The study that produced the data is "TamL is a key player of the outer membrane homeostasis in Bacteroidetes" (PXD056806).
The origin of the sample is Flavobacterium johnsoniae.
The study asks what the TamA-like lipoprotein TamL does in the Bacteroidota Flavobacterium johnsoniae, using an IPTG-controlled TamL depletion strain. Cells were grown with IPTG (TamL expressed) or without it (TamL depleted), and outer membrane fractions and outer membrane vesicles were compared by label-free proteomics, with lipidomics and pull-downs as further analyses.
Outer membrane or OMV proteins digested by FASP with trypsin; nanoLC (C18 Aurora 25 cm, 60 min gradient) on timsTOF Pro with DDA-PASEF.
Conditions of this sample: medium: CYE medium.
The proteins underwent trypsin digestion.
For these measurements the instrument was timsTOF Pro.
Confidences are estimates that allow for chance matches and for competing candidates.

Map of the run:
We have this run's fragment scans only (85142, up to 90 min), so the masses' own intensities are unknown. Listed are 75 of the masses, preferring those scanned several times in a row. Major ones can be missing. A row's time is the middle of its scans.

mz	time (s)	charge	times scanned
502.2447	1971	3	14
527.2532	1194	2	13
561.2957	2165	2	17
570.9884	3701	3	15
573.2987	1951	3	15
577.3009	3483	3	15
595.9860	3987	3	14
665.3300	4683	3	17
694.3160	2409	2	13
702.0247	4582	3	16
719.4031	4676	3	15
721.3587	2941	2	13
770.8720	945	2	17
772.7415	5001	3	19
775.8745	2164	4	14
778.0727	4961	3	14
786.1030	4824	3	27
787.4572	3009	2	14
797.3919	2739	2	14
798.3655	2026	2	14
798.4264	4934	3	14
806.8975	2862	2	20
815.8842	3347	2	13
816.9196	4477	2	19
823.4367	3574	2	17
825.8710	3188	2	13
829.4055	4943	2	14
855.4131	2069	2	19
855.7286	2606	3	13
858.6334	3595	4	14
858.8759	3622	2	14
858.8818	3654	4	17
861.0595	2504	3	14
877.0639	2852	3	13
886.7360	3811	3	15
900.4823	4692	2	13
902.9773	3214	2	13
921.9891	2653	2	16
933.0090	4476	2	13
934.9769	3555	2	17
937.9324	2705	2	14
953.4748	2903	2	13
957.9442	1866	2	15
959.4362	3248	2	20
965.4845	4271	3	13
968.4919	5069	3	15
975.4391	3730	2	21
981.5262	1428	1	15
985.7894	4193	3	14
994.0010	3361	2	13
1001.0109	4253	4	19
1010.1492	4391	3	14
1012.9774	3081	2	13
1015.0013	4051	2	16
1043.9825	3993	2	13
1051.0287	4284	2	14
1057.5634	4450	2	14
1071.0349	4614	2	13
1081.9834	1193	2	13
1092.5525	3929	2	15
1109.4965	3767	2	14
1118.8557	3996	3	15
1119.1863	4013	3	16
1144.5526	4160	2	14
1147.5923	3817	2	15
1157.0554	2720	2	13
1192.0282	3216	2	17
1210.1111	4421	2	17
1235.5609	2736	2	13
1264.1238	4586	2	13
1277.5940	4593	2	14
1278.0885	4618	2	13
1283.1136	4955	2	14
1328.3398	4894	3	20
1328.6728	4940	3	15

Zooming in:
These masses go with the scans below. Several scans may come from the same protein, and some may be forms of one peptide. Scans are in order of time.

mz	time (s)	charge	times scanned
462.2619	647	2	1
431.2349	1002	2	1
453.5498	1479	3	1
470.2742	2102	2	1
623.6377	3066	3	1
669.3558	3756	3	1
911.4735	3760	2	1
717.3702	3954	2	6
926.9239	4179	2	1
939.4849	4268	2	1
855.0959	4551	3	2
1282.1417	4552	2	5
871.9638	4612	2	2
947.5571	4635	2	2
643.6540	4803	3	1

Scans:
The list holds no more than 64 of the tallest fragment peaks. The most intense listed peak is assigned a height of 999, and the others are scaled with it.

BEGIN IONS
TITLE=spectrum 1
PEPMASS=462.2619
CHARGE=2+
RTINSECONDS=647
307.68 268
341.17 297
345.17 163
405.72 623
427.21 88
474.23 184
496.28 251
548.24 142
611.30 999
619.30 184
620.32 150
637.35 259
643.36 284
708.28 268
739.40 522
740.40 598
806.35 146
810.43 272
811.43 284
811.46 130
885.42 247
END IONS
Interpreted peaks:
m/z 496.28: y4
m/z 611.30: y5
m/z 739.40: y6
m/z 810.43: y7
m/z 405.72: y7^2
m/z 811.43: y7+i
Proposed sequence: IAKDFTTK 0.99
From: Signal recognition particle protein (ffh, A0A1M5KVF0)

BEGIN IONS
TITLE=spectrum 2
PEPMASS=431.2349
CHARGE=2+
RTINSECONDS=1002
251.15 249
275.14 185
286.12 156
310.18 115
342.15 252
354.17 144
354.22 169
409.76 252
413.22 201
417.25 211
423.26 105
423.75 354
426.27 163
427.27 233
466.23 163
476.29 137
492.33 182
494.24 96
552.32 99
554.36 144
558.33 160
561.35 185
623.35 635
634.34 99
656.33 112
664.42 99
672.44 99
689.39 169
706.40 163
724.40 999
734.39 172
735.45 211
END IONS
Interpreted peaks:
m/z 476.29: y4
m/z 623.35: y5
m/z 724.40: y6
m/z 706.40: y6-H2O
Proposed sequence: HTFTISR 0.95
From: L-Ala-D/L-amino acid epimerase (Fjoh_2168, A5FHW9)

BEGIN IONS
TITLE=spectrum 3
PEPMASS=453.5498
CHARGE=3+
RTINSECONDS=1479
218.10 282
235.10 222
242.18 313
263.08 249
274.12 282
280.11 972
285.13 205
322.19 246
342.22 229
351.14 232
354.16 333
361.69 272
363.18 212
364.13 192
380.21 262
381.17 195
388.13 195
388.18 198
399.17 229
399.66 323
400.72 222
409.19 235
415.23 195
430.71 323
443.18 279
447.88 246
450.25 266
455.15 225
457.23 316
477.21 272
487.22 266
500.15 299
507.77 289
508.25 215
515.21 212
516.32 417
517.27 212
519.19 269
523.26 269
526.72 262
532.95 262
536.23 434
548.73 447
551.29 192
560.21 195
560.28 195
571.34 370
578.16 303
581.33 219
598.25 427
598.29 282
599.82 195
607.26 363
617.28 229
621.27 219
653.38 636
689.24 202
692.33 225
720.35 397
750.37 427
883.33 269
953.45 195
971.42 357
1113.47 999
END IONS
Interpreted peaks:
m/z 516.32: y5
m/z 653.38: y6
m/z 400.72: y7^2
m/z 599.82: y10^2
m/z 280.11: b4^2
m/z 1113.47: b9
m/z 689.24: b5-NH3
m/z 883.33: b7-NH3
m/z 548.73: b9-NH3^2
m/z 598.25: b10-NH3^2
m/z 447.88: precursor-NH3^3
Proposed sequence: C[Carbamidomethyl]FNHFHGVNVK 0.95
From: L-Ala-D/L-amino acid epimerase (Fjoh_2168, A5FHW9)

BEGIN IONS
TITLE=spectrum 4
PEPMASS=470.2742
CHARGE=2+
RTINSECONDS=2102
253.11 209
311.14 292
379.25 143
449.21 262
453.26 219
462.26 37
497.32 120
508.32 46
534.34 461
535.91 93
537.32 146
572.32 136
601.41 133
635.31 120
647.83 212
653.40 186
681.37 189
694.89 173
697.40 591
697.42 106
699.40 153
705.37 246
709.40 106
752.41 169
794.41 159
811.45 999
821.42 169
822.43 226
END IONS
Interpreted peaks:
m/z 534.34: y4
m/z 697.40: y5
m/z 811.45: y6
m/z 794.41: y6-NH3
m/z 635.31: b5-NH3
Proposed sequence: KNYFVIR 0.95
From: Tyrosine--tRNA ligase (tyrS, A5FMI1)

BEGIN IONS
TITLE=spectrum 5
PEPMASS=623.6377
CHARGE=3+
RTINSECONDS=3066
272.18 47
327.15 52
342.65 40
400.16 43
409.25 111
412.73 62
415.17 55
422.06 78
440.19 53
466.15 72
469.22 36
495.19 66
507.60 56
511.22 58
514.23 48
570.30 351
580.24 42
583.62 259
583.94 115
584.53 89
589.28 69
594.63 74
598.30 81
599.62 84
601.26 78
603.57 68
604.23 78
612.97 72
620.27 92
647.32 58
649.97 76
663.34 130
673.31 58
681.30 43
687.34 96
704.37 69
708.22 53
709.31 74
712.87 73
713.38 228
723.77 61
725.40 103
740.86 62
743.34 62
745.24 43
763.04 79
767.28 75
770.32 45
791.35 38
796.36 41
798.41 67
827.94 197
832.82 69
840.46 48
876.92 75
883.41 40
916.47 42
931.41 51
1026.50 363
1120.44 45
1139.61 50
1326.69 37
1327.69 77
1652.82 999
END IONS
Interpreted peaks:
m/z 409.25: y3
m/z 1026.50: y9
m/z 1139.61: y10
m/z 570.30: y10^2
m/z 663.34: y11^2
m/z 712.87: y12^2
m/z 798.41: y14^2
m/z 1652.82: y15
m/z 594.63: y16^3
m/z 704.37: y12-NH3^2
Proposed sequence: SEGGNVWLDADKTSVYK 0.90
From: Tyrosine--tRNA ligase (tyrS, A5FMI1)

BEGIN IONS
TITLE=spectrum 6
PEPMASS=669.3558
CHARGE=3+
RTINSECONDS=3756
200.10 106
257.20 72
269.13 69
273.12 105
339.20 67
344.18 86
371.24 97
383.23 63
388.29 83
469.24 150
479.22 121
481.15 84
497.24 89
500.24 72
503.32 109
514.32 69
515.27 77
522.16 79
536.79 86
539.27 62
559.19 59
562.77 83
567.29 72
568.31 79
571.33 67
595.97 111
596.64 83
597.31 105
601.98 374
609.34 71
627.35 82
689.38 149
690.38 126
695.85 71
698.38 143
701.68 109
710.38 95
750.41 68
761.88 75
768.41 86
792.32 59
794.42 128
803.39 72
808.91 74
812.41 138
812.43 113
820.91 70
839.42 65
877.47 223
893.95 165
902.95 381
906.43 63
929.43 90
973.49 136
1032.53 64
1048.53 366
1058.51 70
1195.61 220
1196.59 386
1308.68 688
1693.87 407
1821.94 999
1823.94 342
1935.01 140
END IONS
Interpreted peaks:
m/z 388.29: y3
m/z 503.32: y4
m/z 689.38: y6
m/z 877.47: y8
m/z 1048.53: y10
m/z 1195.61: y11
m/z 1308.68: y12
m/z 768.41: y14^2
m/z 1693.87: y16
m/z 1821.94: y17
m/z 1935.01: y18
m/z 698.38: b7
m/z 257.20: y2-H2O
m/z 973.49: y9-H2O
m/z 902.95: y17-NH3^2
m/z 567.29: b6-H2O
Proposed sequence: AIQASNILFGNSTADDLKK 0.99
From: Tyrosine--tRNA ligase (tyrS, A5FMI1)

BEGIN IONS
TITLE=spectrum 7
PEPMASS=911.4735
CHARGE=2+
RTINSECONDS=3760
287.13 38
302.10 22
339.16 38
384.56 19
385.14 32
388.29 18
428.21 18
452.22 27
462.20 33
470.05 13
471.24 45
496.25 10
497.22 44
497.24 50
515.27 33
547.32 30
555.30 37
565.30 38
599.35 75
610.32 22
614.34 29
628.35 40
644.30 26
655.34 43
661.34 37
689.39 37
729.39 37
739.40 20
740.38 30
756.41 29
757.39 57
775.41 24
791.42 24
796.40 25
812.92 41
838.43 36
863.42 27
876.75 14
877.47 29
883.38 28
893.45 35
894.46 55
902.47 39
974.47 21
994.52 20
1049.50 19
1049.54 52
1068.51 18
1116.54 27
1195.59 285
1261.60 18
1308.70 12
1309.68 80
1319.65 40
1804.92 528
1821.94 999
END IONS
Relative to scan 6, this peptide measures about 184.11 Da lighter. Recurring here: scan 6's y3, y6, y8, y11 and y12.
Interpreted peaks:
m/z 388.29: y3
m/z 689.39: y6
m/z 877.47: y8
m/z 496.25: y9^2
m/z 1195.59: y11
m/z 1308.70: y12
m/z 287.13: b3
m/z 1319.65: b13
m/z 838.43: b16^2
m/z 974.47: y9-NH3
m/z 497.24: b5-NH3
m/z 610.32: b6-NH3
m/z 756.41: b7-H2O
m/z 757.39: b7-NH3
m/z 1116.54: b11-NH3
m/z 902.47: precursor-H2O^2
m/z 1821.94: precursor
Proposed sequence: QASNILFGNSTADDLKK 0.99
From: Tyrosine--tRNA ligase (tyrS, A5FMI1)

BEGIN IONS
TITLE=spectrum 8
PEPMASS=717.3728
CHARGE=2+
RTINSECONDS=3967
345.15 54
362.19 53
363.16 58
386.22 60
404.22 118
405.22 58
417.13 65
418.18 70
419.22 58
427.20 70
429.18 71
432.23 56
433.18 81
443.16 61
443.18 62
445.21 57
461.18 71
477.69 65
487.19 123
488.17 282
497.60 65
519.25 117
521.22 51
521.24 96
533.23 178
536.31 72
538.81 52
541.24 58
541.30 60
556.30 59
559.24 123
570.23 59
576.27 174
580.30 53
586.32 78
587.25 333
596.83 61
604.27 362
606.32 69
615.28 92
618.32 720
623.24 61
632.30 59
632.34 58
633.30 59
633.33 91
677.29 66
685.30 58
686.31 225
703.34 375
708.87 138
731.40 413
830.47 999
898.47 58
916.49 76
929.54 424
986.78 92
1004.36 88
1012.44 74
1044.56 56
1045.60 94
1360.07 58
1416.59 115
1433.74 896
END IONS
Interpreted peaks:
m/z 404.22: y4
m/z 519.25: y5
m/z 618.32: y6
m/z 731.40: y7
m/z 830.47: y8
m/z 929.54: y9
m/z 604.27: b6
m/z 703.34: b7
m/z 386.22: y4-H2O
m/z 487.19: b5-H2O
m/z 488.17: b5-NH3
m/z 587.25: b6-NH3
m/z 686.31: b7-NH3
m/z 898.47: b9-NH3
m/z 708.87: precursor-NH3^2
m/z 1433.74: precursor
Proposed sequence: AN[Deamidated]GFNVVIVDTAGR 0.75 / ANGFN[Deamidated]VVIVDTAGR 0.15
From: Signal recognition particle protein (ffh, A0A1M5KVF0)

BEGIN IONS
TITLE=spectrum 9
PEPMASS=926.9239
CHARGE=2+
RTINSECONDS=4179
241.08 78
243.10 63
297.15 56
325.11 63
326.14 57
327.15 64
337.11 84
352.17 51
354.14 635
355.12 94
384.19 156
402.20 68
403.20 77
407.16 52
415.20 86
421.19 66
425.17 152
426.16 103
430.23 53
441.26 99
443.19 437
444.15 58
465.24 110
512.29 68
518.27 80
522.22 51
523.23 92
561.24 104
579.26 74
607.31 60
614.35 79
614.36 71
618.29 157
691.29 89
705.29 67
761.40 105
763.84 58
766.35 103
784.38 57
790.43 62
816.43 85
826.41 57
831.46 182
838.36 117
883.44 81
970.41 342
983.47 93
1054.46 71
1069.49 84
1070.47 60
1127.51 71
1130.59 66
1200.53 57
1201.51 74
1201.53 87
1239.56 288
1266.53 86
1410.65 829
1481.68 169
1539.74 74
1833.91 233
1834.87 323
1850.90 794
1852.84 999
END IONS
Interpreted peaks:
m/z 579.26: y4
m/z 970.41: y7
m/z 1069.49: y8
m/z 1200.53: y9
m/z 1410.65: y11
m/z 1481.68: y12
m/z 443.19: b4
m/z 784.38: b7
m/z 883.44: b8
m/z 838.36: y6-H2O
m/z 241.08: b2-NH3
m/z 354.14: b3-H2O
m/z 355.12: b3-NH3
m/z 425.17: b4-H2O
m/z 426.16: b4-NH3
m/z 766.35: b7-H2O
m/z 1852.84: precursor
m/z 441.26: internal-PIMV
Proposed sequence: EQNAPIMVNNYDWMK 0.90
From: Tyrosine--tRNA ligase (tyrS, A5FMI1)

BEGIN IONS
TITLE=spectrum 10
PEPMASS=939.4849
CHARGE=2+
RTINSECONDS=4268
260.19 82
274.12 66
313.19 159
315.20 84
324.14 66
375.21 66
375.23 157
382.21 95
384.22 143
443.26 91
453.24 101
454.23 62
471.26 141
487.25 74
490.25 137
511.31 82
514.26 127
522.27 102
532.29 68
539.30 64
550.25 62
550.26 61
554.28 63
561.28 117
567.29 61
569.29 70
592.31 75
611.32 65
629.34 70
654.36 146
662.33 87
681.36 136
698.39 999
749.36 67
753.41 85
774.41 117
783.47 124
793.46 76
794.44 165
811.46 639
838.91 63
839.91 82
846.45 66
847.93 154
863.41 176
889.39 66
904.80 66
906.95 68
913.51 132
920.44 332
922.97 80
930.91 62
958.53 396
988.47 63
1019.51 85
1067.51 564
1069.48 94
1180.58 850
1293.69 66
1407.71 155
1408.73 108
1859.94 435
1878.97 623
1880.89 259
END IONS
Against scan 6, the neutral mass is about 128.09 Da lighter. Recurring here: scan 6's b7. Moved by the same mass: scan 6's y3 to 260.19 (y2 here), y4 to 375.23 (y3 here), y6 to 561.28 (y5 here), y10 to 920.44 (y9 here), y11 to 1067.51 (y10 here).
Interpreted peaks:
m/z 260.19: y2
m/z 375.23: y3
m/z 490.25: y4
m/z 561.28: y5
m/z 662.33: y6
m/z 749.36: y7
m/z 863.41: y8
m/z 920.44: y9
m/z 1067.51: y10
m/z 1180.58: y11
m/z 1293.69: y12
m/z 1407.71: y13
m/z 313.19: b3
m/z 384.22: b4
m/z 471.26: b5
m/z 698.39: b7
m/z 811.46: b8
m/z 958.53: b9
m/z 838.91: y16-NH3^2
m/z 453.24: b5-H2O
m/z 454.23: b5-NH3
m/z 567.29: b6-H2O
m/z 681.36: b7-NH3
m/z 793.46: b8-H2O
m/z 794.44: b8-NH3
m/z 783.47: a8
Proposed sequence: AIQASNILFGNSTADDLK 0.99
From: Tyrosine--tRNA ligase (tyrS, A5FMI1)

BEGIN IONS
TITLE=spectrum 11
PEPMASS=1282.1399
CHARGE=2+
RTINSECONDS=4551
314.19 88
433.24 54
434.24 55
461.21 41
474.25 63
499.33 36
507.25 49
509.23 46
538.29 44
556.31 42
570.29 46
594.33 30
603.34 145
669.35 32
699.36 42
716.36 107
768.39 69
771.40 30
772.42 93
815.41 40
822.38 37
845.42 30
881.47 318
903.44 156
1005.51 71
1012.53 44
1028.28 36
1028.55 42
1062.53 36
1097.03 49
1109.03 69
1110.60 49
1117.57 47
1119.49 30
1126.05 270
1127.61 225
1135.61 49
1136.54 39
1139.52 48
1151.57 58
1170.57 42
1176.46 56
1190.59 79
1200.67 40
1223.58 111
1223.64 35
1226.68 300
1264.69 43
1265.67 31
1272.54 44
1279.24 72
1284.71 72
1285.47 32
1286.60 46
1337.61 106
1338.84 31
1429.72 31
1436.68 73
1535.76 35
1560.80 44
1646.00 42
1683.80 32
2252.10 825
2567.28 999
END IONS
Interpreted peaks:
m/z 433.24: y4
m/z 603.34: y6
m/z 903.44: y9
m/z 1337.61: y13
m/z 1436.68: y14
m/z 1535.76: y15
m/z 1126.05: y21^2
m/z 538.29: b5
m/z 768.39: b7
m/z 881.47: b8
m/z 1028.55: b9
m/z 1127.61: b10
m/z 1226.68: b11
m/z 1110.60: b10-NH3
Proposed sequence: AIQPQETLFVVDSMTGQDAVNTAK 0.90
From: Signal recognition particle protein (ffh, A0A1M5KVF0)

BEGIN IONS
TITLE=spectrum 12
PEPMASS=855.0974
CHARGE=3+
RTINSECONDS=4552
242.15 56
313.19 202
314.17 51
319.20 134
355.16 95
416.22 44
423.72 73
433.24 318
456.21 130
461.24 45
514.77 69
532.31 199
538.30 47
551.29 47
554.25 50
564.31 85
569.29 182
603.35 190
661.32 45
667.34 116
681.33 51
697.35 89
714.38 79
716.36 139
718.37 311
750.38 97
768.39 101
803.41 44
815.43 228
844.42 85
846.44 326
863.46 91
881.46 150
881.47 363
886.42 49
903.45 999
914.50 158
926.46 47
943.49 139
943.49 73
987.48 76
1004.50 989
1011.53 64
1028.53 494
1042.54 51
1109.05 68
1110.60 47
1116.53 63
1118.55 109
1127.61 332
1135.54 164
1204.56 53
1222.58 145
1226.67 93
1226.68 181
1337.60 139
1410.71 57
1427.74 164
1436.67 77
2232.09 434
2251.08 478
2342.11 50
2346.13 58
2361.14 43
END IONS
Same neutral mass as scan 11, in a different charge state and at about the same time. Shared peaks include that scan's b9, b10, b11, y4, y6, y9, y13 and y14.
Interpreted peaks:
m/z 319.20: y3
m/z 433.24: y4
m/z 532.31: y5
m/z 603.35: y6
m/z 718.37: y7
m/z 846.44: y8
m/z 423.72: y8^2
m/z 903.45: y9
m/z 1004.50: y10
m/z 1135.54: y11
m/z 1222.58: y12
m/z 1337.60: y13
m/z 1436.67: y14
m/z 2251.08: y21
m/z 313.19: b3
m/z 538.30: b5
m/z 667.34: b6
m/z 768.39: b7
m/z 881.47: b8
m/z 1028.53: b9
m/z 1127.61: b10
m/z 1226.68: b11
m/z 2346.13: b22
m/z 416.22: y4-NH3
m/z 886.42: y9-NH3
m/z 987.48: y10-NH3
m/z 1204.56: y12-H2O
m/z 2361.14: y22-H2O
m/z 750.38: b7-H2O
m/z 863.46: b8-H2O
m/z 1410.71: b13-H2O
m/z 242.15: internal-IQ
m/z 314.17: internal-VVD
m/z 355.16: internal-PQE
m/z 456.21: internal-PQET
m/z 461.24: internal-FVVD
m/z 569.29: internal-PQETL
m/z 716.36: internal-PQETLF
Proposed sequence: AIQPQETLFVVDSMTGQDAVNTAK 0.99
From: Signal recognition particle protein (ffh, A0A1M5KVF0)

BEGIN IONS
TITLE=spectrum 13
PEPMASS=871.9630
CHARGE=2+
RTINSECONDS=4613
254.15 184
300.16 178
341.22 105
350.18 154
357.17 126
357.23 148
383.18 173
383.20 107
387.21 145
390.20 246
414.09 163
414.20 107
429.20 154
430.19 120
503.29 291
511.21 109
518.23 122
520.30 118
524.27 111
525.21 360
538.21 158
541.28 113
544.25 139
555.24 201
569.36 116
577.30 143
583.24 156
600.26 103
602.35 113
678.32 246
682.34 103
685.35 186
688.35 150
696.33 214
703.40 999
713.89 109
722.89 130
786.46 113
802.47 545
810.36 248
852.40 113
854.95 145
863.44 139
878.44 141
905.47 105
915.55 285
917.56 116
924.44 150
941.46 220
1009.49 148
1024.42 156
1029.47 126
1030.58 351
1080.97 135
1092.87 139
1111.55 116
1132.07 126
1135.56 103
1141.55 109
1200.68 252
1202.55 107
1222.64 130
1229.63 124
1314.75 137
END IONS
Interpreted peaks:
m/z 390.20: y3
m/z 503.29: y4
m/z 602.35: y5
m/z 703.40: y6
m/z 802.47: y7
m/z 915.55: y8
m/z 1030.58: y9
m/z 1200.68: y11
m/z 1314.75: y12
m/z 300.16: b3
m/z 429.20: b4
m/z 600.26: b6
m/z 941.46: b9
m/z 583.24: b6-NH3
m/z 696.33: b7-NH3
m/z 810.36: b8-H2O
m/z 924.44: b9-NH3
m/z 1222.64: b12-H2O
m/z 863.44: precursor-NH3^2
m/z 414.20: internal-LENG
Proposed sequence: ADLENGLDIVTVLNEK 0.99
From: Tyrosine--tRNA ligase (tyrS, A5FMI1)

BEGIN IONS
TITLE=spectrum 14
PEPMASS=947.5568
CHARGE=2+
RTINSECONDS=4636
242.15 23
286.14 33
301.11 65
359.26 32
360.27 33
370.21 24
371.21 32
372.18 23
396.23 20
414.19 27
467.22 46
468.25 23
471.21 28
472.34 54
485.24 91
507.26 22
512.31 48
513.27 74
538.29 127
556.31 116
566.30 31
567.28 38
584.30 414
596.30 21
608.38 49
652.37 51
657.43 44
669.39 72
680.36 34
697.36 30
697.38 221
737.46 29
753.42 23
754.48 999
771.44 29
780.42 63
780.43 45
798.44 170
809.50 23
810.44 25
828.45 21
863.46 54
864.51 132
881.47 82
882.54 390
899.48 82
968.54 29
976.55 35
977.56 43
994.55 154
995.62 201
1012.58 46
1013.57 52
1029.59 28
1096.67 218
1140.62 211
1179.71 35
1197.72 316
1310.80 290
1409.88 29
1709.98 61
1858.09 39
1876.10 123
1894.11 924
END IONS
Interpreted peaks:
m/z 359.26: y3
m/z 472.34: y4
m/z 657.43: y6
m/z 754.48: y7
m/z 882.54: y8
m/z 995.62: y9
m/z 1096.67: y10
m/z 1197.72: y11
m/z 1310.80: y12
m/z 1409.88: y13
m/z 1709.98: y16
m/z 242.15: b3
m/z 370.21: b4
m/z 485.24: b5
m/z 584.30: b6
m/z 697.38: b7
m/z 798.44: b8
m/z 899.48: b9
m/z 1140.62: b11
m/z 737.46: y7-NH3
m/z 1179.71: y11-H2O
m/z 467.22: b5-H2O
m/z 566.30: b6-H2O
m/z 680.36: b7-NH3
m/z 780.43: b8-H2O
m/z 881.47: b9-H2O
m/z 994.55: b10-H2O
m/z 556.31: a6
m/z 669.39: a7
m/z 1894.11: precursor
m/z 396.23: internal-LQPG
m/z 608.38: internal-PGQLLV
Proposed sequence: AIGQDVLTTLQPGQLLVK 0.99
From: Signal recognition particle protein (ffh, A0A1M5KVF0)

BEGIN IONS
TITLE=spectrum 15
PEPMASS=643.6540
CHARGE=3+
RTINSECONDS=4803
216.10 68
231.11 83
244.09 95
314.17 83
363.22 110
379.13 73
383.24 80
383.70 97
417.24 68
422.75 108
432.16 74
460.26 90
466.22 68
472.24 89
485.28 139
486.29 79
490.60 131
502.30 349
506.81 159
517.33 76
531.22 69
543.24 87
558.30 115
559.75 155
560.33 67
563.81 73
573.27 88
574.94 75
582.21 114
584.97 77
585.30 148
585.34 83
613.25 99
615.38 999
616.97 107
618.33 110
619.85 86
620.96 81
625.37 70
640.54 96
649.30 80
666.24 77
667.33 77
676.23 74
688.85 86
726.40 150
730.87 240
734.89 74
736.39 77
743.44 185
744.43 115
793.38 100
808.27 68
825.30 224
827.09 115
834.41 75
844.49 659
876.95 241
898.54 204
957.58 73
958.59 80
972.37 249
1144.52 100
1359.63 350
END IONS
Interpreted peaks:
m/z 502.30: y4
m/z 615.38: y5
m/z 743.44: y6
m/z 844.49: y7
m/z 422.75: y7^2
m/z 957.58: y8
m/z 244.09: b2
m/z 825.30: b7
m/z 972.37: b8
m/z 485.28: y4-NH3
m/z 726.40: y6-NH3
m/z 808.27: b7-NH3
m/z 216.10: a2
m/z 958.59: y8+i
Proposed sequence: NEFGFDDFLTQIQQVK 0.90
From: Signal recognition particle protein (ffh, A0A1M5KVF0)

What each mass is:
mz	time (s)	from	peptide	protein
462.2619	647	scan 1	IAKDFTTK	ffh
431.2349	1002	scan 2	HTFTISR	Fjoh_2168
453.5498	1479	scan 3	C[Carbamidomethyl]FNHFHGVNVK	Fjoh_2168
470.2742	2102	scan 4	KNYFVIR	tyrS
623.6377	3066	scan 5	SEGGNVWLDADKTSVYK	tyrS
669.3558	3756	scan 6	AIQASNILFGNSTADDLKK	tyrS
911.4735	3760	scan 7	QASNILFGNSTADDLKK	tyrS
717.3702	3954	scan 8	AN[Deamidated]GFNVVIVDTAGR (site uncertain)	ffh
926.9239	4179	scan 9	EQNAPIMVNNYDWMK	tyrS
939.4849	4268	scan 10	AIQASNILFGNSTADDLK	tyrS
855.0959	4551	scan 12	AIQPQETLFVVDSMTGQDAVNTAK	ffh
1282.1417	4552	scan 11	AIQPQETLFVVDSMTGQDAVNTAK	ffh
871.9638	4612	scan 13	ADLENGLDIVTVLNEK	tyrS
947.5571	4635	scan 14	AIGQDVLTTLQPGQLLVK	ffh
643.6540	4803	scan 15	NEFGFDDFLTQIQQVK	ffh

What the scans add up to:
- Scans 1, 8, 11, 12, 14 and 15: 5 peptides of Signal recognition particle protein (ffh, A0A1M5KVF0). These scans cover residues 47-54, 59-76, 180-193, 210-233 and 325-340 of its 450 residues.
- Scans 2 and 3: 2 peptides of L-Ala-D/L-amino acid epimerase (Fjoh_2168, A5FHW9). These scans cover residues 14-20 and 241-251 of its 336 residues.
- Scans 4, 5, 6, 7, 9, 10 and 13: 7 peptides of Tyrosine--tRNA ligase (tyrS, A5FMI1). These scans cover residues 114-128, 238-254, 319-337, 358-373 and 423-429 of its 431 residues.